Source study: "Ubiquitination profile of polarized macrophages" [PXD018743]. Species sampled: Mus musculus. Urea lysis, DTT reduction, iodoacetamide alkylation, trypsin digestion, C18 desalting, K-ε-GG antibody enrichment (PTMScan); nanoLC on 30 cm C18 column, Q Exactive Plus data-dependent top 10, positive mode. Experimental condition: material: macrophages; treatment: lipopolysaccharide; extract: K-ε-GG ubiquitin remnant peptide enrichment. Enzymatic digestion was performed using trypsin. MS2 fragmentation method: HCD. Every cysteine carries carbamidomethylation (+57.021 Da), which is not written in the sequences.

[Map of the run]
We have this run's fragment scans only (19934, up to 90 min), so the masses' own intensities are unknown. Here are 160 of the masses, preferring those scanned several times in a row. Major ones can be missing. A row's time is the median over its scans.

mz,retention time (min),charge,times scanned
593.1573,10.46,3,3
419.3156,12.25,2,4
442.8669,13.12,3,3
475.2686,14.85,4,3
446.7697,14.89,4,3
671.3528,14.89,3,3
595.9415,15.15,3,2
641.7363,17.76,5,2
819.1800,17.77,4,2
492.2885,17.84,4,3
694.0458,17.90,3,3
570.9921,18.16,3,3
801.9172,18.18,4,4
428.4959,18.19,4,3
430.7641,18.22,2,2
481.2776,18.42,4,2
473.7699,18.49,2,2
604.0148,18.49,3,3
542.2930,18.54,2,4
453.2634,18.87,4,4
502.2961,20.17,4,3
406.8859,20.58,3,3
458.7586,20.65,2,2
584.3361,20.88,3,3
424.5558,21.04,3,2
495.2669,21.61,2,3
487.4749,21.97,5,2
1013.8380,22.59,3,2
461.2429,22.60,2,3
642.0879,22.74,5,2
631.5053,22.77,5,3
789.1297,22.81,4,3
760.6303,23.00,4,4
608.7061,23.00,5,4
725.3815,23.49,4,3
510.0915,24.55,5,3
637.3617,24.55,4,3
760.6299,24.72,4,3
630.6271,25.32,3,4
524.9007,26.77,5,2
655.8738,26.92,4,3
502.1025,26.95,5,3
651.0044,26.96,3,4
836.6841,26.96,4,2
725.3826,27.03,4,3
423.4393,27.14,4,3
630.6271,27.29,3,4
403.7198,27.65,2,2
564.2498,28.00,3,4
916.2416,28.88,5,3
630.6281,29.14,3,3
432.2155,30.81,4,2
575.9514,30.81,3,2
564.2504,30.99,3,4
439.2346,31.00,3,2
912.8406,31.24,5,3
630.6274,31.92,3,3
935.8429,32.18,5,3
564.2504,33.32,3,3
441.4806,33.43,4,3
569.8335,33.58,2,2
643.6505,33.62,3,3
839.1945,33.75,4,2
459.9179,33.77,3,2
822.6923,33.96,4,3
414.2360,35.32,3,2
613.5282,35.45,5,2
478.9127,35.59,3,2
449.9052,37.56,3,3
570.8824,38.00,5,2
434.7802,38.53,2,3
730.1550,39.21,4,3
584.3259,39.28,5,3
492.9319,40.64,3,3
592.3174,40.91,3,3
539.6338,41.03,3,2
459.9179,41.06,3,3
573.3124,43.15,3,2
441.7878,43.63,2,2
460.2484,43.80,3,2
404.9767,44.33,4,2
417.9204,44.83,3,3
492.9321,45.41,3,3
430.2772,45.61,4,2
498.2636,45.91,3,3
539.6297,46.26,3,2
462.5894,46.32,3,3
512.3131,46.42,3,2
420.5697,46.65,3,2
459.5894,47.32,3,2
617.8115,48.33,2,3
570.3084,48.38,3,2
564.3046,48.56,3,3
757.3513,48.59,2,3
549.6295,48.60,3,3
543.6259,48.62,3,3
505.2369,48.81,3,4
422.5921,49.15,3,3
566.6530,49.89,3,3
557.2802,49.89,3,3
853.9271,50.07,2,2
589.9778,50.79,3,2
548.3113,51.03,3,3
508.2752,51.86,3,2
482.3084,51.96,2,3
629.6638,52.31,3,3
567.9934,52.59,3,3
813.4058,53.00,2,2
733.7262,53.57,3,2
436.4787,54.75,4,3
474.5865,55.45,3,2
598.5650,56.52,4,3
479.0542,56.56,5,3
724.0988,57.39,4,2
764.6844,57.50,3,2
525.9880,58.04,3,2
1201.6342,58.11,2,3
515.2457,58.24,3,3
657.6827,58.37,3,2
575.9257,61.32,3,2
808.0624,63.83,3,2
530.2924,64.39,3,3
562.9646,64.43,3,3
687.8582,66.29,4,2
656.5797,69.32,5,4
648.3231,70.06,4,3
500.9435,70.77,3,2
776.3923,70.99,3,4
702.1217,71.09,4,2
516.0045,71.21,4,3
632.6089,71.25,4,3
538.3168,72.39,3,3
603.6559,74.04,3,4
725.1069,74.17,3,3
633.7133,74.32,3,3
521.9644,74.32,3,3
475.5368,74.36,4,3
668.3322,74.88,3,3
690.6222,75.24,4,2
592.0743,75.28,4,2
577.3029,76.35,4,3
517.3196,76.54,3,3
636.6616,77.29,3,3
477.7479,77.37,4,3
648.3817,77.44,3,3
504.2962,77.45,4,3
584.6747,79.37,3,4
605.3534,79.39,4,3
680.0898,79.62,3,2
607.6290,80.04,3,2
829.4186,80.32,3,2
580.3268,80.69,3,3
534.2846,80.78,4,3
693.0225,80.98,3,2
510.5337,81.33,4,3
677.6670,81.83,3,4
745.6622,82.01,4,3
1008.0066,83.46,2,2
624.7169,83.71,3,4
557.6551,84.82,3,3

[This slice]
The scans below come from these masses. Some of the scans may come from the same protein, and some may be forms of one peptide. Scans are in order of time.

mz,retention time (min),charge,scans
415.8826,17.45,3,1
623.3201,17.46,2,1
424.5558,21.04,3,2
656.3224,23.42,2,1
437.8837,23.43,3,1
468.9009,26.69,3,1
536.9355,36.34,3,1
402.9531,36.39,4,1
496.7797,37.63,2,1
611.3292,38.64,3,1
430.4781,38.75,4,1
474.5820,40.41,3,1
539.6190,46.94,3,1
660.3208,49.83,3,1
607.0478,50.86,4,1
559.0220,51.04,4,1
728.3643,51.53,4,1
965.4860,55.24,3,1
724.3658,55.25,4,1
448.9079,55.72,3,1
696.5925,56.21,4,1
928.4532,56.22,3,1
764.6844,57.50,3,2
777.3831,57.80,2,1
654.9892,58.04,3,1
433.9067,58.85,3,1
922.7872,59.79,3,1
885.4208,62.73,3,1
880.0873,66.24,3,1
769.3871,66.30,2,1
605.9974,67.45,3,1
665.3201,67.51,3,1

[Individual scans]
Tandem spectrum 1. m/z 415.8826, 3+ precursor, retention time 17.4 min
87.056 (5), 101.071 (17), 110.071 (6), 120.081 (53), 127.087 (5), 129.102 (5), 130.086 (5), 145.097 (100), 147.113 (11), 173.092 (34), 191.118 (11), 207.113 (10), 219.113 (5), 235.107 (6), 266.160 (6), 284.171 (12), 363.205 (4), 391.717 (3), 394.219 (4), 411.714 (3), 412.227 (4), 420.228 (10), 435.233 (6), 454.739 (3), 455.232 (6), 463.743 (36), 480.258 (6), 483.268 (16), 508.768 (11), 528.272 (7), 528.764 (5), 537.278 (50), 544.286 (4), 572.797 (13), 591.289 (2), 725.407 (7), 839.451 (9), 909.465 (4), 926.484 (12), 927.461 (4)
Rank 1: TAFSNK(gg)AQHK, 99%
Marked peaks: 87.056 = imm N, 101.071 = imm Q, 110.071 = imm H, 120.081 = imm F, 129.102 = y1-18, 130.086 = y1-17, 145.097 = a2, 147.113 = y1, 173.092 = b2, 191.118 = int AF-28, 207.113 = int FS-28, 219.113 = int AF, 235.107 = int FS, 266.160 = y2-18, 284.171 = y2, 363.205 = y5(2+), 394.219 = y3-18, 411.714 = y6-17(2+), 412.227 = y3, 420.228 = y6(2+), 454.739 = y7-18(2+), 455.232 = y7-17(2+), 463.743 = y7(2+), 483.268 = y4, 528.272 = y8-18(2+), 528.764 = y8-17(2+), 537.278 = y8(2+), 572.797 = y9(2+), 591.289 = int FSNK(gg), 725.407 = y5, 839.451 = y6, 926.484 = y7

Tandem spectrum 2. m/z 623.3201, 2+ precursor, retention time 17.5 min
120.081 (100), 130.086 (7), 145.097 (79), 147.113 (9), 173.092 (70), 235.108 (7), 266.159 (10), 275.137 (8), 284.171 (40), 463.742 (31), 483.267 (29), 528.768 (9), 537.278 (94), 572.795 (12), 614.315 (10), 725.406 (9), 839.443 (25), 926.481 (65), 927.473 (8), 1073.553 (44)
Same neutral mass as scan 1, in a different charge state and at about the same time. Shared peaks include that scan's y2, y4, y5, y6, y7, y7(2+), y8(2+) and y9(2+).
Rank 1: TAFSNK(gg)AQHK, 99%
Marked peaks: 120.081 = imm F, 130.086 = y1-17, 145.097 = a2, 147.113 = y1, 173.092 = b2, 235.108 = int FS, 266.159 = y2-18, 284.171 = y2, 463.742 = y7(2+), 483.267 = y4, 528.768 = y8-17(2+), 537.278 = y8(2+), 572.795 = y9(2+), 614.315 = p-18(2+), 725.406 = y5, 839.443 = y6, 926.481 = y7, 1073.553 = y8

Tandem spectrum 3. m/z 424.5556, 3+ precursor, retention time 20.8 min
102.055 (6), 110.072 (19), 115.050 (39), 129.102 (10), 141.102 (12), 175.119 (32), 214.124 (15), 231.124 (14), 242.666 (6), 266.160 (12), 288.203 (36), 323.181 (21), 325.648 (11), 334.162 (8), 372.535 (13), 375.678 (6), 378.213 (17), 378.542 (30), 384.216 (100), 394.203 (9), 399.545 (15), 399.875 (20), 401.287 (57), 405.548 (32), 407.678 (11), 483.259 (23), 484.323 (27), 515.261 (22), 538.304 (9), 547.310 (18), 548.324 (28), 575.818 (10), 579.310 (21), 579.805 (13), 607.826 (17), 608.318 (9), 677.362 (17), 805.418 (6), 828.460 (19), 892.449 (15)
Rank 1: K(gg)HSQEM(ox)ILR, 99%
Marked peaks: 102.055 = imm E, 110.072 = imm H, 175.119 = y1, 288.203 = y2, 394.203 = y6-18(2+), 401.287 = y3, 483.259 = y8-64(2+), 484.323 = y4-64, 515.261 = y8(2+), 548.324 = y4, 677.362 = y5, 805.418 = y6, 828.460 = y7-64, 892.449 = y7

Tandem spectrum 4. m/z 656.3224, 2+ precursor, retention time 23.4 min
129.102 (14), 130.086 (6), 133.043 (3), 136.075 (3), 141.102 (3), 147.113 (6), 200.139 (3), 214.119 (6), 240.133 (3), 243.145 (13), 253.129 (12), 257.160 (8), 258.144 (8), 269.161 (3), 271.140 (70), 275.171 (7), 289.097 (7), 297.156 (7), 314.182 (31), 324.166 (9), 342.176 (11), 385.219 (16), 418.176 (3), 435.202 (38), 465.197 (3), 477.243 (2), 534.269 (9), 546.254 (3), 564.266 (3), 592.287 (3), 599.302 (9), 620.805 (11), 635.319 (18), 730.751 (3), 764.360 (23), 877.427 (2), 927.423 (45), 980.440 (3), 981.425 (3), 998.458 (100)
Rank 1: AK(gg)AYETVCQK, 99%
Marked peaks: 129.102 = y1-18, 130.086 = y1-17, 133.043 = imm C(cam), 136.075 = imm Y, 147.113 = y1, 257.160 = y2-18, 258.144 = y2-17, 275.171 = y2, 289.097 = int CQ, 297.156 = b2-17, 314.182 = b2, 385.219 = b3, 418.176 = y3-17, 435.202 = y3, 465.197 = int AYET, 477.243 = int K(gg)AY, 534.269 = y4, 620.805 = y9(2+), 635.319 = y5, 764.360 = y6, 927.423 = y7, 980.440 = y8-18, 981.425 = y8-17, 998.458 = y8

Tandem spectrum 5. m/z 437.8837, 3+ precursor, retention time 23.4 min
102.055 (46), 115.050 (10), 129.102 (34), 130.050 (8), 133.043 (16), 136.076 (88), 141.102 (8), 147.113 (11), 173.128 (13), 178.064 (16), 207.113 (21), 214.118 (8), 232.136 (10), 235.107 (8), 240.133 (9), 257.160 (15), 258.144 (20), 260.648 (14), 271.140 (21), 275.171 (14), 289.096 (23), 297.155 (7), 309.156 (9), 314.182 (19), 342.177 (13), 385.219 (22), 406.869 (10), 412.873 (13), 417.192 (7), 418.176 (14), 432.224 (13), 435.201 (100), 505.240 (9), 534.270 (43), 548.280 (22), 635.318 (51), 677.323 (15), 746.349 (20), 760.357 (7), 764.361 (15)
Same neutral mass as scan 4, in a different charge state and at about the same time. Recurring here: scan 4's b2, b3, y1, y2, y3, y4, y5 and y6.
Rank 1: AK(gg)AYETVCQK, 99%
Marked peaks: 102.055 = imm E, 129.102 = y1-18, 133.043 = imm C(cam), 136.076 = imm Y, 147.113 = y1, 207.113 = int AY-28, 235.107 = int AY, 257.160 = y2-18, 258.144 = y2-17, 275.171 = y2, 289.096 = int CQ, 297.155 = b2-17, 309.156 = y5-18(2+), 314.182 = b2, 385.219 = b3, 417.192 = y3-18, 418.176 = y3-17, 435.201 = y3, 534.270 = y4, 548.280 = b4, 635.318 = y5, 677.323 = b5, 746.349 = y6-18, 760.357 = b6-18, 764.361 = y6

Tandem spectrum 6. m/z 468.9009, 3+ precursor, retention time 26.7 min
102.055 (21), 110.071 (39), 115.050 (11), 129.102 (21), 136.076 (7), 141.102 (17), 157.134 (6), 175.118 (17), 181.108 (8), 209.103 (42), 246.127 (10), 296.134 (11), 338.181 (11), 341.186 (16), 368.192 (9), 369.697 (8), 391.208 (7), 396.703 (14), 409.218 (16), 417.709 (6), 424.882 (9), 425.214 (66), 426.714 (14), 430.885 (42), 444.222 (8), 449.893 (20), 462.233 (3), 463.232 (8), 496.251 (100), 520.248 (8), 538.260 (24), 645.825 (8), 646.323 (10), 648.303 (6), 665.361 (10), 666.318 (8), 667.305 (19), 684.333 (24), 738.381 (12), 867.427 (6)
Rank 1: HASLEEK(gg)ASYR, 99%
Marked peaks: 102.055 = imm E, 110.071 = imm H, 136.076 = imm Y, 175.118 = y1, 181.108 = a2, 209.103 = b2, 296.134 = b3, 338.181 = y2, 369.697 = y5(2+), 391.208 = b4-18, 409.218 = b4, 425.214 = y3, 496.251 = y4, 520.248 = b5-18, 538.260 = b5, 667.305 = b6, 738.381 = y5, 867.427 = y6

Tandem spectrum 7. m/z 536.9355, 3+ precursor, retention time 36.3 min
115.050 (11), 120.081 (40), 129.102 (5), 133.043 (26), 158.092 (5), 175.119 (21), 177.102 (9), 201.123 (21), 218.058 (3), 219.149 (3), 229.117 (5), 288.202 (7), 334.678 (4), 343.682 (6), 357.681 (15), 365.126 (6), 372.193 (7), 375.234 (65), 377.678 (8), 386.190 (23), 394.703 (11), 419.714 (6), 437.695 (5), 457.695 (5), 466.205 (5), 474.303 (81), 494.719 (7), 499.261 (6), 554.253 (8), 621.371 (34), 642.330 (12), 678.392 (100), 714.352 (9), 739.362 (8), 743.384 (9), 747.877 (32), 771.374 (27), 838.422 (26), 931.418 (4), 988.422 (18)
Rank 1: K(gg)RENECGFVSLR, 99%
Marked peaks: 120.081 = imm F, 133.043 = imm C(cam), 158.092 = y1-17, 175.119 = y1, 201.123 = int SL, 218.058 = int CG, 288.202 = y2, 365.126 = int CGF, 375.234 = y3, 377.678 = b5-17(2+), 386.190 = b5(2+), 419.714 = y7(2+), 457.695 = b6-17(2+), 466.205 = b6(2+), 474.303 = y4, 494.719 = b7(2+), 621.371 = y5, 642.330 = b4, 678.392 = y6, 771.374 = b5, 838.422 = y7, 988.422 = b7

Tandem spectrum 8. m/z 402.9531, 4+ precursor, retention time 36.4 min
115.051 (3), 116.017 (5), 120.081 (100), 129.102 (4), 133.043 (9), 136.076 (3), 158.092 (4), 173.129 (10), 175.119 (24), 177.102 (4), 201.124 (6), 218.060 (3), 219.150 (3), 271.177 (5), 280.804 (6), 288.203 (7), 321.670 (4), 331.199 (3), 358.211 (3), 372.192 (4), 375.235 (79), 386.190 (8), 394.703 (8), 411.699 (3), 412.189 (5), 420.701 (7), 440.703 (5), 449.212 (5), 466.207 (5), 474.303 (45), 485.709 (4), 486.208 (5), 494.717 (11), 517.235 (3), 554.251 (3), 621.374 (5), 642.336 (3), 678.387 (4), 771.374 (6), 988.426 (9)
The same neutral mass as scan 7, in a different charge state and at about the same time. Recurring here: scan 7's b7, b7(2+), y1, y2, y3, y4, y5 and y6.
Rank 1: K(gg)RENECGFVSLR, 99%
Marked peaks: 120.081 = imm F, 133.043 = imm C(cam), 158.092 = y1-17, 173.129 = int SL-28, 175.119 = y1, 201.124 = int SL, 218.060 = int CG, 271.177 = y2-17, 288.203 = y2, 321.670 = b4(2+), 358.211 = y3-17, 375.235 = y3, 386.190 = b5(2+), 412.189 = b9(3+), 466.207 = b6(2+), 474.303 = y4, 485.709 = b7-18(2+), 486.208 = b7-17(2+), 494.717 = b7(2+), 621.374 = y5, 642.336 = b4, 678.387 = y6, 771.374 = b5, 988.426 = b7

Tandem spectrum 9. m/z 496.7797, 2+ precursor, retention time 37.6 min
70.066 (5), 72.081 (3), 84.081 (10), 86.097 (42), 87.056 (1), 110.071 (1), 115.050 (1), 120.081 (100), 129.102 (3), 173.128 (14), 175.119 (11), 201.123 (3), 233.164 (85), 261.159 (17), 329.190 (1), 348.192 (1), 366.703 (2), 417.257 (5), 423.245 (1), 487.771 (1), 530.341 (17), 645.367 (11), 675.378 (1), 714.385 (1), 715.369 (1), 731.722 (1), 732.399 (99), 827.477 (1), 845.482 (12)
Rank 1: FLSDLK(gg)R, 99%
Marked peaks: 86.097 = imm L/I, 120.081 = imm F, 173.128 = int LS-28, 175.119 = y1, 201.123 = int LS, 233.164 = a2, 261.159 = b2, 348.192 = b3, 366.703 = y5(2+), 417.257 = y2, 423.245 = y6(2+), 487.771 = p-18(2+), 530.341 = y3, 645.367 = y4, 714.385 = y5-18, 715.369 = y5-17, 732.399 = y5, 827.477 = y6-18, 845.482 = y6

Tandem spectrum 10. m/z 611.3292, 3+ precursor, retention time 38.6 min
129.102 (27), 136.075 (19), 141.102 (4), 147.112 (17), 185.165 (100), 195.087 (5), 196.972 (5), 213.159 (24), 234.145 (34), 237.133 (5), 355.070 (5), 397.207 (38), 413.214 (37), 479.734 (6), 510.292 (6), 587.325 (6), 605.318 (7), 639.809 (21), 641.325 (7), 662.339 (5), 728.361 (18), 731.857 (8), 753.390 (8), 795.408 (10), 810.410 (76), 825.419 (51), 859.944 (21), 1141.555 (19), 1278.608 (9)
Rank 1: LVK(gg)VHGGTTPSMIYSK, 99%
Marked peaks: 129.102 = y1-18, 136.075 = imm Y, 147.112 = y1, 185.165 = a2, 195.087 = int HG, 213.159 = b2, 234.145 = y2, 237.133 = int VH, 397.207 = y3, 413.214 = y7(2+), 510.292 = y4, 587.325 = b11-18(2+), 605.318 = p-18(3+), 639.809 = y12(2+), 641.325 = y5, 728.361 = y6, 810.410 = y14(2+), 825.419 = y7, 859.944 = y15(2+), 1141.555 = y11, 1278.608 = y12

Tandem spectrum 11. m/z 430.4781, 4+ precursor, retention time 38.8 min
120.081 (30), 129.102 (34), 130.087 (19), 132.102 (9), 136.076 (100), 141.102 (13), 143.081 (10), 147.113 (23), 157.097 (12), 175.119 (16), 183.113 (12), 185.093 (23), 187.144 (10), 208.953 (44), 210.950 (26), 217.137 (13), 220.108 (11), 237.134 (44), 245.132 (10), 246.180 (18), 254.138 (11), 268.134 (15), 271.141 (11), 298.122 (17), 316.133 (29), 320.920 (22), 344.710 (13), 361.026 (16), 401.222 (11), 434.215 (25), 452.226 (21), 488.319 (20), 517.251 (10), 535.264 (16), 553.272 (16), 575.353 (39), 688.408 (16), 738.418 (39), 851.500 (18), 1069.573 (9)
Rank 1: VHGGTTPSMIYSK(gg)VK, 99%
Marked peaks: 129.102 = y1-18, 130.087 = y1-17, 136.076 = imm Y, 147.113 = y1, 157.097 = int PS-28, 185.093 = int PS, 217.137 = int MI-28, 237.134 = b2, 245.132 = int MI, 246.180 = y2, 268.134 = b6-18(2+), 298.122 = int PSM-18, 316.133 = int PSM, 434.215 = b5-18, 452.226 = b5, 488.319 = y3, 535.264 = b6-18, 553.272 = b6, 575.353 = y4, 738.418 = y5, 851.500 = y6, 1069.573 = y8

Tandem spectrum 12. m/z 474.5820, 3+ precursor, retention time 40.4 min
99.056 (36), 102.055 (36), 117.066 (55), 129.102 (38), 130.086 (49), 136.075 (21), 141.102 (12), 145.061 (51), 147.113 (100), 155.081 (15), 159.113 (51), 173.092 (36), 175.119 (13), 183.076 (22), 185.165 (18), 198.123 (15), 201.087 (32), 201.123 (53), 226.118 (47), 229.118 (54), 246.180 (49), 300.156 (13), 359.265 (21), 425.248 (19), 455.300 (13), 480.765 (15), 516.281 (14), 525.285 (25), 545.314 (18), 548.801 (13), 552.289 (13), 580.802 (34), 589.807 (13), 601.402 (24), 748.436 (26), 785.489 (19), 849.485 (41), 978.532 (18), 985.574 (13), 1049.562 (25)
Rank 1: GSVEAETM(ox)K(gg)LVK, 99%
Marked peaks: 102.055 = imm E, 117.066 = a2, 129.102 = y1-18, 130.086 = y1-17, 145.061 = b2, 147.113 = y1, 173.092 = int EA-28, 183.076 = int EA-18, 201.087 = int EA, 201.123 = int VE-28, 226.118 = b3-18, 229.118 = int VE, 246.180 = y2, 300.156 = int VEA, 359.265 = y3, 425.248 = y6(2+), 455.300 = int K(gg)LV, 480.765 = y7-18(2+), 516.281 = y8-18(2+), 525.285 = y8(2+), 580.802 = y9-18(2+), 589.807 = y9(2+), 601.402 = y4, 748.436 = y5, 785.489 = y6-64, 849.485 = y6, 978.532 = y7, 1049.562 = y8

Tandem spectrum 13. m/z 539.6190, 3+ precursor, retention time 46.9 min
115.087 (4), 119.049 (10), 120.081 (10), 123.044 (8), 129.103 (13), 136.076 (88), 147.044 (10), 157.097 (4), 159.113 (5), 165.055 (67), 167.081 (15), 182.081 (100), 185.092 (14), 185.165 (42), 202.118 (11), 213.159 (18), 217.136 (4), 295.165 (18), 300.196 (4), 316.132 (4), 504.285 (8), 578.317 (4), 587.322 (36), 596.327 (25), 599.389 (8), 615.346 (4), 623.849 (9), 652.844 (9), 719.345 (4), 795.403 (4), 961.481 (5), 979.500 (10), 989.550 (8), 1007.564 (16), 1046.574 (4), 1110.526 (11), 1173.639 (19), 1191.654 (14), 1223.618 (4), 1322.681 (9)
Relative to scan 10, this peptide measures about 215.13 Da lighter. Recurring here: scan 10's b2. Moved by the same mass: scan 10's y3 to 182.081 (y1 here), y4 to 295.165 (y2 here).
Rank 1: LVK(gg)VHGGTTPSMIY, 75%
Marked peaks: 136.076 = imm Y, 157.097 = int PS-28, 167.081 = int PS-18, 182.081 = y1, 185.092 = int PS, 185.165 = a2, 213.159 = b2, 295.165 = y2, 316.132 = int PSM, 504.285 = b9(2+), 587.322 = b11-18(2+), 596.327 = b11(2+), 652.844 = b12-18(2+), 989.550 = b9-18, 1007.564 = b9, 1173.639 = b11-18, 1191.654 = b11, 1322.681 = b12

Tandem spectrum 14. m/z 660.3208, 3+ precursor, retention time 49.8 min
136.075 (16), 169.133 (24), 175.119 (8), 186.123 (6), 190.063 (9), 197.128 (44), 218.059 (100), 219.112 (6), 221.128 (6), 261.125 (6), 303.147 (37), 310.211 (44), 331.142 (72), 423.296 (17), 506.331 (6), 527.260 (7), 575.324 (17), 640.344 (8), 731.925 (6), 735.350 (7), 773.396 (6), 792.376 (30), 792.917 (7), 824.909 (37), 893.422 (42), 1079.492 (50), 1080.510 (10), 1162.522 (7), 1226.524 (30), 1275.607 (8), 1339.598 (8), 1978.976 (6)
Rank 1: CGIPVIIM(ox)GETGCGK(gg)TR, 99%
Marked peaks: 169.133 = int PV-28, 175.119 = y1, 190.063 = a2, 197.128 = int PV, 218.059 = b2, 261.125 = int IM(ox), 303.147 = a3, 310.211 = int IPV, 331.142 = b3, 423.296 = int IPVI, 527.260 = b5, 575.324 = y4, 640.344 = b6, 735.350 = y5, 792.376 = y6, 824.909 = y14(2+), 893.422 = y7, 1079.492 = y9, 1162.522 = y10-64, 1226.524 = y10, 1275.607 = y11-64, 1339.598 = y11

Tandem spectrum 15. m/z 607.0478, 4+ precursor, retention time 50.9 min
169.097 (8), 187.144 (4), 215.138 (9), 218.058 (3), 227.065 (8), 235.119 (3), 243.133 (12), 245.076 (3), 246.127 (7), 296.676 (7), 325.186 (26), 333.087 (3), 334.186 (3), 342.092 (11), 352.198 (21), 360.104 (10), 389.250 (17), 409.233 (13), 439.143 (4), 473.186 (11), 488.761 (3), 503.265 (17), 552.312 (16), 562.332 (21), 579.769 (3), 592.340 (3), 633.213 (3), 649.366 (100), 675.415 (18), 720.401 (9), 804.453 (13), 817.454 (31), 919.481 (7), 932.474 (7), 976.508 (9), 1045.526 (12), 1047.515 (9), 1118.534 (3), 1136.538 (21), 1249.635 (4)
Rank 1: TLHPLLEDGCIEDDPAPYK(gg)K, 99%
Marked peaks: 169.097 = int PA, 187.144 = a2, 215.138 = b2, 218.058 = int GC, 227.065 = int ED-18, 235.119 = int HP, 243.133 = int LE, 245.076 = int ED, 325.186 = y4(2+), 333.087 = int DGC, 334.186 = b3-18, 342.092 = int EDD-18, 352.198 = b3, 360.104 = int EDD, 389.250 = y2, 409.233 = y6(2+), 473.186 = int IEDD, 488.761 = b9(2+), 552.312 = y3, 562.332 = b5, 579.769 = y9-18(2+), 649.366 = y4, 675.415 = b6, 720.401 = y5, 804.453 = b7, 817.454 = y6, 919.481 = b8, 932.474 = y7, 976.508 = b9, 1047.515 = y8, 1118.534 = b10-18, 1136.538 = b10, 1249.635 = b11

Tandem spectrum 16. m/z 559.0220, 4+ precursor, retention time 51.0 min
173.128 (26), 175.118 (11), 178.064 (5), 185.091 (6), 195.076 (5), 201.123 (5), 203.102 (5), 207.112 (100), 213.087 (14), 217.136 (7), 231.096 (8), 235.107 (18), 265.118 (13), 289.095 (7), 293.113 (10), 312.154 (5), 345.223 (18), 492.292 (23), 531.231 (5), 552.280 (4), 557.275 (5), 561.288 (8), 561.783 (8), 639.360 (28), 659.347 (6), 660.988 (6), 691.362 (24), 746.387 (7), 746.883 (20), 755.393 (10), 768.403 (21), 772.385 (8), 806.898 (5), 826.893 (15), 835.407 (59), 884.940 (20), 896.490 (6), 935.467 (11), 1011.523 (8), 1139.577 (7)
Rank 1: AYETVCQK(gg)QDKEFFGLR, 99%
Marked peaks: 173.128 = int TV-28, 175.118 = y1, 201.123 = int TV, 203.102 = int ET-28, 207.112 = a2, 213.087 = int ET-18, 231.096 = int ET, 235.107 = b2, 265.118 = int YE-28, 289.095 = int CQ, 293.113 = int YE, 345.223 = y3, 492.292 = y4, 531.231 = int CQK(gg), 552.280 = int KEFF, 557.275 = y12(3+), 561.288 = y9-18(2+), 561.783 = y9-17(2+), 639.360 = y5, 691.362 = y10(2+), 746.387 = y11-18(2+), 746.883 = y11-17(2+), 755.393 = y11(2+), 768.403 = y6, 826.893 = y12-17(2+), 835.407 = y12(2+), 884.940 = y13(2+), 896.490 = y7, 935.467 = y14(2+), 1011.523 = y8, 1139.577 = y9

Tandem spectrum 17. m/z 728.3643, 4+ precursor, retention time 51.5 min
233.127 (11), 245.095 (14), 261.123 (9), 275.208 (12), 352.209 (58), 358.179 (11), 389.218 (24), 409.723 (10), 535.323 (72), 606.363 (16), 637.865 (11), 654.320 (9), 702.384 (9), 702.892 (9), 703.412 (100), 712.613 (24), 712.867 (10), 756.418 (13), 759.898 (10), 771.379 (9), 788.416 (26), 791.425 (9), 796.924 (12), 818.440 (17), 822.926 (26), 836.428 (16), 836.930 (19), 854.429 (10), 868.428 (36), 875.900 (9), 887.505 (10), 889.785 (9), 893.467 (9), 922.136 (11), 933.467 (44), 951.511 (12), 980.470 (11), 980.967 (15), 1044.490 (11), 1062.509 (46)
Rank 1: M(ox)PLK(gg)TLHPLLEDGCIEDDPAPYKK, 99%
Marked peaks: 233.127 = int PY-28, 245.095 = b2, 261.123 = int PY, 275.208 = y2, 352.209 = y6(2+), 358.179 = b3, 389.218 = int PYK, 409.723 = y7(2+), 535.323 = y4, 606.363 = y5, 637.865 = b10(2+), 702.384 = b11(2+), 702.892 = b11(2+)+i, 703.412 = y6, 759.898 = b12(2+), 788.416 = b13(2+), 818.440 = y7, 868.428 = b14(2+), 887.505 = b7-64, 933.467 = y8, 951.511 = b7, 980.470 = y17(2+), 980.967 = y17(2+)+i, 1044.490 = y9-18, 1062.509 = y9

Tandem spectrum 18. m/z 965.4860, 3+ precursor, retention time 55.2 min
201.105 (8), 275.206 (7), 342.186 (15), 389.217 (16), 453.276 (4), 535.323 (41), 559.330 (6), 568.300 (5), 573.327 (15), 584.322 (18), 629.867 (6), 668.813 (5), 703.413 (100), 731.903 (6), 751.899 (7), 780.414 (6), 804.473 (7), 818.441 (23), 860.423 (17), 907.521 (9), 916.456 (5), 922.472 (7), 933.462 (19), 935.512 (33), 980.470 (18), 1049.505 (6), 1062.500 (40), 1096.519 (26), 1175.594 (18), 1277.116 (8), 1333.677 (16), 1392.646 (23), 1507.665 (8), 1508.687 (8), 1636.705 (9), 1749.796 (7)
Against scan 17, this peptide measures about 15.99 Da lighter. Recurring here: that scan's y2, y4, y6, y7, y8, y9 and y17(2+). Shifted by that mass, divided by the ion's charge: scan 17's b3 to 342.186, b7 to 935.512, b10(2+) to 629.867, b12(2+) to 751.899, b13(2+) to 780.414.
Rank 1: MPLK(gg)TLHPLLEDGCIEDDPAPYKK, 98%
Marked peaks: 201.105 = a2, 275.206 = y2, 342.186 = b3, 389.217 = int PYK, 535.323 = y4, 568.300 = int PLLED, 573.327 = b9(2+), 584.322 = b4, 629.867 = b10(2+), 703.413 = y6, 751.899 = b12(2+), 780.414 = b13(2+), 804.473 = int PLK(gg)TLH, 818.441 = y7, 860.423 = b14(2+), 907.521 = a7, 933.462 = y8, 935.512 = b7, 980.470 = y17(2+), 1062.500 = y9, 1096.519 = b18(2+), 1175.594 = y10, 1277.116 = y21(2+), 1333.677 = y22(2+), 1392.646 = y12, 1507.665 = y13, 1636.705 = y14, 1749.796 = y15

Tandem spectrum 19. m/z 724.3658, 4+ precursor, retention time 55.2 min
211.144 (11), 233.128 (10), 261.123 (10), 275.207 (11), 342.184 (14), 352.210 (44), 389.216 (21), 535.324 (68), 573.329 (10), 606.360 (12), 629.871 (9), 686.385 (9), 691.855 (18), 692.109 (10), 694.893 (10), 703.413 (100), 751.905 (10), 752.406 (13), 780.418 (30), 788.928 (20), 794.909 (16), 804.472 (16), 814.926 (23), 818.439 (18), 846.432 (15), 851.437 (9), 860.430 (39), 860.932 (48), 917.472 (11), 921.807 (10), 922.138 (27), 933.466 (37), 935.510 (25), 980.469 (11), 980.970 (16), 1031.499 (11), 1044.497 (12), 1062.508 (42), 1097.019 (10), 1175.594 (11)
The same neutral mass as scan 18, in a different charge state and at about the same time. The peaks in common include that scan's y2, y4, y6, y7, y8, y9, y10 and y17(2+).
Rank 1: MPLK(gg)TLHPLLEDGCIEDDPAPYKK, 99%
Marked peaks: 211.144 = int PL, 233.128 = int PY-28, 261.123 = int PY, 275.207 = y2, 342.184 = b3, 352.210 = y6(2+), 389.216 = int PYK, 535.324 = y4, 573.329 = b9(2+), 606.360 = y5, 629.871 = b10(2+), 686.385 = y6-17, 703.413 = y6, 751.905 = b12(2+), 752.406 = b12(2+)+i, 780.418 = b13(2+), 804.472 = int PLK(gg)TLH, 818.439 = y7, 860.430 = b14(2+), 860.932 = b14(2+)+i, 921.807 = y23(3+), 922.138 = y23(3+)+i, 933.466 = y8, 935.510 = b7, 980.469 = y17(2+), 980.970 = y17(2+)+i, 1044.497 = y9-18, 1062.508 = y9, 1097.019 = y19-17(2+), 1175.594 = y10

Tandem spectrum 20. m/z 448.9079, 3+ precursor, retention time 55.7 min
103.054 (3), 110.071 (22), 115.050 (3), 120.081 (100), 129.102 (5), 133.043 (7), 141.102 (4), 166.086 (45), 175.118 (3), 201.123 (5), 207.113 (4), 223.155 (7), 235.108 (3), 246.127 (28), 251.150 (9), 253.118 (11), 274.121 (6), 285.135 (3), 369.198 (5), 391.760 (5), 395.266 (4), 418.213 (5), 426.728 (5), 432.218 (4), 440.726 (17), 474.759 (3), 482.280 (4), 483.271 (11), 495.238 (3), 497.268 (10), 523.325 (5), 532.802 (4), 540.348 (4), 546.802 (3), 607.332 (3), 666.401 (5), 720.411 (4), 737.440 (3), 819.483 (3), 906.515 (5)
Rank 1: CLK(gg)QVHLVSF, 98%
Marked peaks: 110.071 = imm H, 120.081 = imm F, 133.043 = a1, 166.086 = y1, 223.155 = int HL-28, 235.108 = y2-18, 246.127 = a2, 251.150 = int HL, 253.118 = y2, 274.121 = b2, 440.726 = b6(2+), 497.268 = b7(2+), 546.802 = b8(2+), 607.332 = int K(gg)QVH

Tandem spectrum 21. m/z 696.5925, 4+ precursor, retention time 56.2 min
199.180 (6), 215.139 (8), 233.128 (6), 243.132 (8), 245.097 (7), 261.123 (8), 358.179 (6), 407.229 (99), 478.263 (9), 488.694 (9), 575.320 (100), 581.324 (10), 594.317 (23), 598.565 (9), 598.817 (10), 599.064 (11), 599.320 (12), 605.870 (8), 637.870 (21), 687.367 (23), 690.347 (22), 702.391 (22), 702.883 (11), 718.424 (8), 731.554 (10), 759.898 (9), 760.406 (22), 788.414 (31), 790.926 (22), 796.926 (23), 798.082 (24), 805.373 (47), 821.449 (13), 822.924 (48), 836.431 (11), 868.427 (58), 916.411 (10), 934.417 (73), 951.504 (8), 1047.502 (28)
Rank 1: M(ox)PLK(gg)TLHPLLEDGCIEDDPAPYK as its M+1 isotope, 98%
Marked peaks: 215.139 = int TL, 233.128 = int PY-28, 243.132 = int LE, 245.097 = b2, 261.123 = int PY, 358.179 = b3, 407.229 = y3, 478.263 = y4, 575.320 = y5, 581.324 = b9(2+), 637.870 = b10(2+), 690.347 = y6, 702.391 = b11(2+), 759.898 = b12(2+), 760.406 = b12(2+)+i, 788.414 = b13(2+), 805.373 = y7, 868.427 = b14(2+), 916.411 = y16(2+), 934.417 = y8, 951.504 = b7, 1047.502 = y9

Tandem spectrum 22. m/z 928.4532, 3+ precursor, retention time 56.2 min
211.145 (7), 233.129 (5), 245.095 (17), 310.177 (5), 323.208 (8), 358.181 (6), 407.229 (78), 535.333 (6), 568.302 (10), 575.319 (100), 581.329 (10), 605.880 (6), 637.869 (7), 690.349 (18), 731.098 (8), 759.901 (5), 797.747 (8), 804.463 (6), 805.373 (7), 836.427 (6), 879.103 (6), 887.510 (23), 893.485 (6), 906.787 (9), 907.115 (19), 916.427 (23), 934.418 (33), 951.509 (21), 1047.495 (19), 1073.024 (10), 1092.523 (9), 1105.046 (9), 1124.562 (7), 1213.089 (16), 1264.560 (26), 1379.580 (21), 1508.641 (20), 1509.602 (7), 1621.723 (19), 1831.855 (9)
Rank 1: M(ox)PLK(gg)TLHPLLEDGCIEDDPAPYK as its M+1 isotope, 98%
Marked peaks: 211.145 = int PL, 245.095 = b2, 310.177 = y2, 358.181 = b3, 407.229 = y3, 568.302 = int PLLED, 575.319 = y5, 581.329 = b9(2+), 637.869 = b10(2+), 690.349 = y6, 759.901 = b12(2+), 805.373 = y7, 879.103 = y22(3+), 887.510 = b7-64, 906.787 = p-64(3+), 907.115 = p-64(3+)+i, 916.427 = y16(2+), 934.418 = y8, 951.509 = b7, 1047.495 = y9, 1213.089 = y20(2+), 1264.560 = y11, 1379.580 = y12, 1508.641 = y13, 1621.723 = y14, 1831.855 = y16

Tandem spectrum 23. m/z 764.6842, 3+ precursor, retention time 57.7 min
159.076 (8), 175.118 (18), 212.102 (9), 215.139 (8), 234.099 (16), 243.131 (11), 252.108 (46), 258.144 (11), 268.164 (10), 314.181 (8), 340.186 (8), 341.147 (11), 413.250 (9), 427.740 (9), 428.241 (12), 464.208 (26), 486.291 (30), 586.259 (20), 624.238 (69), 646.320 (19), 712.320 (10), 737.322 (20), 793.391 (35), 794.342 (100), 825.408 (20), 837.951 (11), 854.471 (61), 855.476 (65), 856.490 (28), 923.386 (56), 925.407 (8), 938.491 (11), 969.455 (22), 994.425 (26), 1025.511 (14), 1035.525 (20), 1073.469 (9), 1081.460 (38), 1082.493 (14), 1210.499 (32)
Rank 1: GSPNEK(gg)ELIESAEGICSSDR, 99%
Marked peaks: 159.076 = int SA, 175.118 = y1, 212.102 = int PN, 215.139 = int EL-28, 243.131 = int EL, 341.147 = int PNE, 464.208 = y4, 624.238 = y5, 712.320 = int PNEK(gg)E, 737.322 = y6, 794.342 = y7, 825.408 = int PNEK(gg)EL, 923.386 = y8, 969.455 = b8, 994.425 = y9, 1081.460 = y10, 1210.499 = y11

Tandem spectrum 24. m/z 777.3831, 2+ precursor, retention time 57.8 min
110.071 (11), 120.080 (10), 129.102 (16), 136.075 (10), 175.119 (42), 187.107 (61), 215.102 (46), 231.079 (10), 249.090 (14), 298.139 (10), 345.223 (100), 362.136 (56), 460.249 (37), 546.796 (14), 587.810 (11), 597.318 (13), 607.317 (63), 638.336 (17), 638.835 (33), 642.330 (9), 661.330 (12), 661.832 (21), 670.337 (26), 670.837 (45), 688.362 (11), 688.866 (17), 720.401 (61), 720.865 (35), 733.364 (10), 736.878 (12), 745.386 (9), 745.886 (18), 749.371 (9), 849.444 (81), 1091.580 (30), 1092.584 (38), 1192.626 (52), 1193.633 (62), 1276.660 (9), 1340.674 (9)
Rank 1: DVM(ox)TK(gg)ELFDGLR, 99%
Marked peaks: 120.080 = imm F, 175.119 = y1, 187.107 = a2, 215.102 = b2, 231.079 = int M(ox)T-18, 249.090 = int M(ox)T, 298.139 = b3-64, 345.223 = y3, 362.136 = b3, 460.249 = y4, 587.810 = y9-18(2+), 607.317 = y5, 638.336 = y10-64(2+), 661.330 = y10-18(2+), 670.337 = y10(2+), 720.401 = y6, 745.386 = p-64(2+), 849.444 = y7, 1091.580 = y8, 1092.584 = y8+i, 1192.626 = y9, 1193.633 = y9+i

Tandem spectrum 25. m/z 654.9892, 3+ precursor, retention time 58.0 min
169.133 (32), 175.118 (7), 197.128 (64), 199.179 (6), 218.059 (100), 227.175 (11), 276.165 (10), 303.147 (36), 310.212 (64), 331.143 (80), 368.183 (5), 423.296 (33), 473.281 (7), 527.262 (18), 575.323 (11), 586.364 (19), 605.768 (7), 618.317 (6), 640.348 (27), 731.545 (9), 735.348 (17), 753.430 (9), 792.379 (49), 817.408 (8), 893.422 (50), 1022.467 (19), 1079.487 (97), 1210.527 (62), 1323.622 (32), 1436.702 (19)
Relative to scan 14, the neutral mass is about 15.99 Da lighter. Shared peaks include scan 14's b5, b6, y1, y4, y5, y6, y7 and y9. Moved by the same mass: scan 14's y10 to 1210.527, y11 to 1323.622.
Rank 1: CGIPVIIMGETGCGK(gg)TR, 99%
Marked peaks: 169.133 = int PV-28, 175.118 = y1, 197.128 = int PV, 199.179 = int II-28, 218.059 = b2, 227.175 = int II, 276.165 = y2, 303.147 = a3, 310.212 = int IPV, 331.143 = b3, 368.183 = y5(2+), 423.296 = int IPVI, 527.262 = b5, 575.323 = y4, 605.768 = y10(2+), 640.348 = b6, 735.348 = y5, 753.430 = b7, 792.379 = y6, 893.422 = y7, 1022.467 = y8, 1079.487 = y9, 1210.527 = y10, 1323.622 = y11, 1436.702 = y12

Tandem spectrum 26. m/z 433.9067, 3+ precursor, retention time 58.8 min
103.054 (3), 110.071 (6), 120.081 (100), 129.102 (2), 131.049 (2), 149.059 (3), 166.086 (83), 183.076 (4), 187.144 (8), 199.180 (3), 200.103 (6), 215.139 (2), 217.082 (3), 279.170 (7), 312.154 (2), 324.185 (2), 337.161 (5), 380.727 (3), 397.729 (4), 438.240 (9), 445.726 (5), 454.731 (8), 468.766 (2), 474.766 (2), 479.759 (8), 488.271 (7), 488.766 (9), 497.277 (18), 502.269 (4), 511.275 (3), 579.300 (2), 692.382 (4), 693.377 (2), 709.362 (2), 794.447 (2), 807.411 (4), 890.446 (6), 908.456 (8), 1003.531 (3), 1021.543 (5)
Rank 1: AQHK(gg)LDTILF, 99%
Marked peaks: 110.071 = imm H, 120.081 = imm F, 166.086 = y1, 183.076 = b2-17, 187.144 = int TI-28, 200.103 = b2, 215.139 = int TI, 217.082 = int DT, 279.170 = y2, 337.161 = b3, 445.726 = b7-18(2+), 454.731 = b7(2+), 502.269 = b8-18(2+), 511.275 = b8(2+), 579.300 = b4, 692.382 = b5, 807.411 = b6, 890.446 = b7-18, 908.456 = b7, 1003.531 = b8-18, 1021.543 = b8

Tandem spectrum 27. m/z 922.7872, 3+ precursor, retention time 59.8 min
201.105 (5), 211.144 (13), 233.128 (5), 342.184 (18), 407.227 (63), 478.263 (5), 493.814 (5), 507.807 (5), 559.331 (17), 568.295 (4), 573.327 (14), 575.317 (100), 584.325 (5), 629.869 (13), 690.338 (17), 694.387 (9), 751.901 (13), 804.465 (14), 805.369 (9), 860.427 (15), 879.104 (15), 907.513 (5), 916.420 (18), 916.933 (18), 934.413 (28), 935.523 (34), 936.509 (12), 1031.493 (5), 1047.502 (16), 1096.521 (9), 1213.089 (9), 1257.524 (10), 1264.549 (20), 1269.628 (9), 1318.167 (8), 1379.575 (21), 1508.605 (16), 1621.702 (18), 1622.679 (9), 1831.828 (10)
Compared with scan 19, the neutral mass is about 128.09 Da lighter. Recurring here: scan 19's b3, b7, b9(2+), b10(2+), b12(2+) and b14(2+). Shifted by that mass: that scan's y4 to 407.227 (y3 here), y5 to 478.263 (y4 here), y6 to 575.317 (y5 here), y7 to 690.338 (y6 here), y8 to 805.369 (y7 here).
Rank 1: MPLK(gg)TLHPLLEDGCIEDDPAPYK, 99%
Marked peaks: 201.105 = a2, 211.144 = int PL, 342.184 = b3, 407.227 = y3, 478.263 = y4, 568.295 = int PLLED, 573.327 = b9(2+), 575.317 = y5, 584.325 = b4, 629.869 = b10(2+), 690.338 = y6, 694.387 = b11(2+), 751.901 = b12(2+), 804.465 = int PLK(gg)TLH, 805.369 = y7, 860.427 = b14(2+), 879.104 = y22(3+), 907.513 = a7, 916.420 = y16(2+), 934.413 = y8, 935.523 = b7, 1047.502 = y9, 1096.521 = b18(2+), 1213.089 = y20(2+), 1264.549 = y11, 1269.628 = y21(2+), 1318.167 = y22(2+), 1379.575 = y12, 1508.605 = y13, 1621.702 = y14, 1831.828 = y16

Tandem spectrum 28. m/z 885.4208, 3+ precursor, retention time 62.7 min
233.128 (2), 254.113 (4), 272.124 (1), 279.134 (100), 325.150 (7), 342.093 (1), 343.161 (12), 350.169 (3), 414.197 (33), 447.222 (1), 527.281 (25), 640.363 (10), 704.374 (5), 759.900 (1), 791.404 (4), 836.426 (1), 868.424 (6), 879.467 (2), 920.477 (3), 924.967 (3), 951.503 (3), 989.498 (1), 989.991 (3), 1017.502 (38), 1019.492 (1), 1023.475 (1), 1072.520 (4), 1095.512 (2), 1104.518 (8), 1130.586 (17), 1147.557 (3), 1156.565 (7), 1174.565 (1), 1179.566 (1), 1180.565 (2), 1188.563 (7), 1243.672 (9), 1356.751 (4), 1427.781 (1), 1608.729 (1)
Relative to scan 17, the neutral mass is about 256.19 Da lighter. Shared peaks include scan 17's b7, b12(2+) and b14(2+). Shifted by that mass: that scan's y4 to 279.134 (y2 here), y5 to 350.169 (y3 here), y6 to 447.222 (y4 here).
Rank 1: M(ox)PLK(gg)TLHPLLEDGCIEDDPAPY, 90%
Marked peaks: 279.134 = y2, 350.169 = y3, 447.222 = y4, 759.900 = b12(2+), 868.424 = b14(2+), 924.967 = b15(2+), 951.503 = b7, 989.498 = b16(2+), 1095.512 = b18-18(2+), 1104.518 = b18(2+), 1179.566 = b20-18(2+), 1188.563 = b20(2+)

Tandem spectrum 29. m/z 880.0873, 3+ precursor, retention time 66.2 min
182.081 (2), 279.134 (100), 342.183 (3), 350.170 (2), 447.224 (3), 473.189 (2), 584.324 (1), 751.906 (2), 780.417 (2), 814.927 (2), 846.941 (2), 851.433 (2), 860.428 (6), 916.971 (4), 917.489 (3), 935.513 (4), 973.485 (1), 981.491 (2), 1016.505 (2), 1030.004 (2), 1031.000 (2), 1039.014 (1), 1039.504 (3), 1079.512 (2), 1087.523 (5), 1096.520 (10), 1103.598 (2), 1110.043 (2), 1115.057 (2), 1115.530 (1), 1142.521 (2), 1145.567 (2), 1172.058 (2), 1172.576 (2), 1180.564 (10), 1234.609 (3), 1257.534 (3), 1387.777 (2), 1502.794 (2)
Compared with scan 28, this peptide measures about 16.00 Da lighter. Recurring here: that scan's y2, y3 and y4. Shifted by that mass, divided by the ion's charge: scan 28's b7 to 935.513, b12(2+) to 751.906, b14(2+) to 860.428, b15(2+) to 916.971, b16(2+) to 981.491.
Rank 1: MPLK(gg)TLHPLLEDGCIEDDPAPY, 98%
Marked peaks: 182.081 = y1, 279.134 = y2, 342.183 = b3, 350.170 = y3, 447.224 = y4, 473.189 = int IEDD, 584.324 = b4, 751.906 = b12(2+), 780.417 = b13(2+), 851.433 = b14-18(2+), 860.428 = b14(2+), 916.971 = b15(2+), 935.513 = b7, 981.491 = b16(2+), 1030.004 = b17-18(2+), 1039.014 = b17(2+), 1087.523 = b18-18(2+), 1096.520 = b18(2+), 1172.058 = b20-17(2+), 1180.564 = b20(2+), 1387.777 = b11, 1502.794 = b12

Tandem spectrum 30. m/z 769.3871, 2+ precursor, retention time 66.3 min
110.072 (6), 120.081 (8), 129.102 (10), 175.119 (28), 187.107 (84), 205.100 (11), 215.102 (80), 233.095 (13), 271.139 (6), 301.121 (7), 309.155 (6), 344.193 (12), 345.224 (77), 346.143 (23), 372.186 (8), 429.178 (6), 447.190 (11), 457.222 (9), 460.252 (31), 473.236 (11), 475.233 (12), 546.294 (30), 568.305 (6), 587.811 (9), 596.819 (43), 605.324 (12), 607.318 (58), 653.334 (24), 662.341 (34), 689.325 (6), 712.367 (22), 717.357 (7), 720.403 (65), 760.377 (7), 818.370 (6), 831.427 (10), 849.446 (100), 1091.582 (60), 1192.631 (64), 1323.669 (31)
Against scan 24, this peptide measures about 15.99 Da lighter. Shared peaks include scan 24's y1, y3, y4, y5, y6, y7, y8 and y9. Shifted by that mass, divided by the ion's charge: scan 24's b3 to 346.143, y10(2+) to 662.341.
Rank 1: DVMTK(gg)ELFDGLR, 99%
Marked peaks: 120.081 = imm F, 175.119 = y1, 187.107 = a2, 205.100 = int MT-28, 215.102 = b2, 233.095 = int MT, 344.193 = int TK(gg), 345.224 = y3, 346.143 = b3, 372.186 = int K(gg)E, 429.178 = b4-18, 447.190 = b4, 457.222 = b7-18(2+), 460.252 = y4, 473.236 = int TK(gg)E, 475.233 = int MTK(gg), 546.294 = y8(2+), 587.811 = y9-18(2+), 596.819 = y9(2+), 607.318 = y5, 653.334 = y10-18(2+), 662.341 = y10(2+), 689.325 = b5, 720.403 = y6, 760.377 = p-18(2+), 818.370 = b6, 831.427 = y7-18, 849.446 = y7, 1091.582 = y8, 1192.631 = y9, 1323.669 = y10

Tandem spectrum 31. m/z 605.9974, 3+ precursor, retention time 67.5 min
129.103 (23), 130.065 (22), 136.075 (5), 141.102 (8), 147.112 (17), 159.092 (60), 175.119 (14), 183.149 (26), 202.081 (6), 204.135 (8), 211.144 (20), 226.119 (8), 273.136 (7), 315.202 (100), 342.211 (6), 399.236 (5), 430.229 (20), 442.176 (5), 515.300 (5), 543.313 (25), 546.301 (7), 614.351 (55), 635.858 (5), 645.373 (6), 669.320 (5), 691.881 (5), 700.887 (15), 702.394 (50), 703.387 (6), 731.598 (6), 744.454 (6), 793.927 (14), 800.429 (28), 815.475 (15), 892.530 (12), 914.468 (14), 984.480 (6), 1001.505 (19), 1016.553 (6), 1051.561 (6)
Rank 1: K(gg)VGFVGISNWALDPAK, 99%
Marked peaks: 129.103 = y1-18, 147.112 = y1, 159.092 = imm W, 202.081 = int SN, 315.202 = y3, 342.211 = b2, 399.236 = b3, 430.229 = y4, 543.313 = y5, 546.301 = b4, 614.351 = y6, 645.373 = b5, 702.394 = b6, 800.429 = y7, 815.475 = b7, 914.468 = y8, 984.480 = y9-17, 1001.505 = y9, 1016.553 = b9

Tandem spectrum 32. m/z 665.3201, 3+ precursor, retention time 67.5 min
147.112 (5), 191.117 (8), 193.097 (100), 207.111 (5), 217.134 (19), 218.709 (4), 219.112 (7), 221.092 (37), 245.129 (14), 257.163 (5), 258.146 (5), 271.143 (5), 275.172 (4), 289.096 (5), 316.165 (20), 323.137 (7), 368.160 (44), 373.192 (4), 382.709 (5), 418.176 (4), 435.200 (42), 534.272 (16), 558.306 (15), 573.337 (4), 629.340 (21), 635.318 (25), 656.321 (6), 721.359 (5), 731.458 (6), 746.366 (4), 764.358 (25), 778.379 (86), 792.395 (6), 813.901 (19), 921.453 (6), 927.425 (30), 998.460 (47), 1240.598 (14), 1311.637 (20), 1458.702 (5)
Against scan 4, this peptide measures about 682.31 Da heavier. The peaks in common include scan 4's y1, y2, y3, y4, y5, y6, y7 and y8.
Rank 1: GYFAPFAK(gg)AYETVCQK, 99%
Marked peaks: 147.112 = y1, 191.117 = int FA-28, 193.097 = a2, 217.134 = int PF-28, 219.112 = int FA, 221.092 = b2, 245.129 = int PF, 257.163 = y2-18, 258.146 = y2-17, 275.172 = y2, 289.096 = int CQ, 316.165 = int FAP, 368.160 = b3, 418.176 = y3-17, 435.200 = y3, 534.272 = y4, 558.306 = int PFAK(gg), 629.340 = int PFAK(gg)A, 635.318 = y5, 656.321 = y10(2+), 764.358 = y6, 778.379 = y12(2+), 813.901 = y13(2+), 927.425 = y7, 998.460 = y8, 1240.598 = y9, 1311.637 = y10, 1458.702 = y11

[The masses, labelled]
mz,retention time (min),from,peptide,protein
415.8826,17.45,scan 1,TAFSNK(gg)AQHK,Rnf213
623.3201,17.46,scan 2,TAFSNK(gg)AQHK,Rnf213
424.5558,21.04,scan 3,K(gg)HSQEM(ox)ILR,Rnf213
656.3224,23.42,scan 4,AK(gg)AYETVCQK,Rnf213
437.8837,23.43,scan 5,AK(gg)AYETVCQK,Rnf213
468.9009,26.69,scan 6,HASLEEK(gg)ASYR,Rnf213
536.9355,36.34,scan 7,K(gg)RENECGFVSLR,Rnf213
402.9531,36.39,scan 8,K(gg)RENECGFVSLR,Rnf213
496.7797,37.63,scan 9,FLSDLK(gg)R,Rnf213
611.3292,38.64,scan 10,LVK(gg)VHGGTTPSMIYSK,Rnf213
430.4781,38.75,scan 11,VHGGTTPSMIYSK(gg)VK,Rnf213
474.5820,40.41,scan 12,GSVEAETM(ox)K(gg)LVK,Rnf213
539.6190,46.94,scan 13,LVK(gg)VHGGTTPSMIY (uncertain),"Rnf213, if the peptide is right"
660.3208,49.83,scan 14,CGIPVIIM(ox)GETGCGK(gg)TR,Rnf213
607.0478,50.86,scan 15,TLHPLLEDGCIEDDPAPYK(gg)K,Rnf213
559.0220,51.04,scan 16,AYETVCQK(gg)QDKEFFGLR,Rnf213
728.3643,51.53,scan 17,M(ox)PLK(gg)TLHPLLEDGCIEDDPAPYKK,Rnf213
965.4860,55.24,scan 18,MPLK(gg)TLHPLLEDGCIEDDPAPYKK,Rnf213
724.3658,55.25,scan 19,MPLK(gg)TLHPLLEDGCIEDDPAPYKK,Rnf213
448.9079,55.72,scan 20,CLK(gg)QVHLVSF,Rnf213
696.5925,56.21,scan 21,M(ox)PLK(gg)TLHPLLEDGCIEDDPAPYK as its M+1 isotope,Rnf213
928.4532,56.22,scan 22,M(ox)PLK(gg)TLHPLLEDGCIEDDPAPYK as its M+1 isotope,Rnf213
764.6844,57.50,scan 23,GSPNEK(gg)ELIESAEGICSSDR,Rnf213
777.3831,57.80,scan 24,DVM(ox)TK(gg)ELFDGLR,Rnf213
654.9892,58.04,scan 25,CGIPVIIMGETGCGK(gg)TR,Rnf213
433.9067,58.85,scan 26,AQHK(gg)LDTILF,Rnf213
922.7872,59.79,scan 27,MPLK(gg)TLHPLLEDGCIEDDPAPYK,Rnf213
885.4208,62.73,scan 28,M(ox)PLK(gg)TLHPLLEDGCIEDDPAPY,Rnf213
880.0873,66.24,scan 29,MPLK(gg)TLHPLLEDGCIEDDPAPY,Rnf213
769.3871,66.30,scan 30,DVMTK(gg)ELFDGLR,Rnf213
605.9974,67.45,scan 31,K(gg)VGFVGISNWALDPAK,Rnf213
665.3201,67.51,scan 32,GYFAPFAK(gg)AYETVCQK,Rnf213

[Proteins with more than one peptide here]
- Scans 1, 2, 3, 4, 5, 6, 7, 8, 9, 10, 11, 12, 14, 15, 16, 17, 18, 19, 20, 21, 22, 23, 24, 25, 26, 27, 28, 29, 30, 31 and 32: 21 peptides of E3 ubiquitin-protein ligase RNF213 (Rnf213, E9Q555). These scans cover residues 2305-2316, 2373-2389, 2393-2426, 2431-2446, 2490-2498, 2589-2600, 2655-2665, 2759-2768, 2816-2854, 2864-2883 and 2891-2915 of its 5148 residues. Scan 13 may belong here too.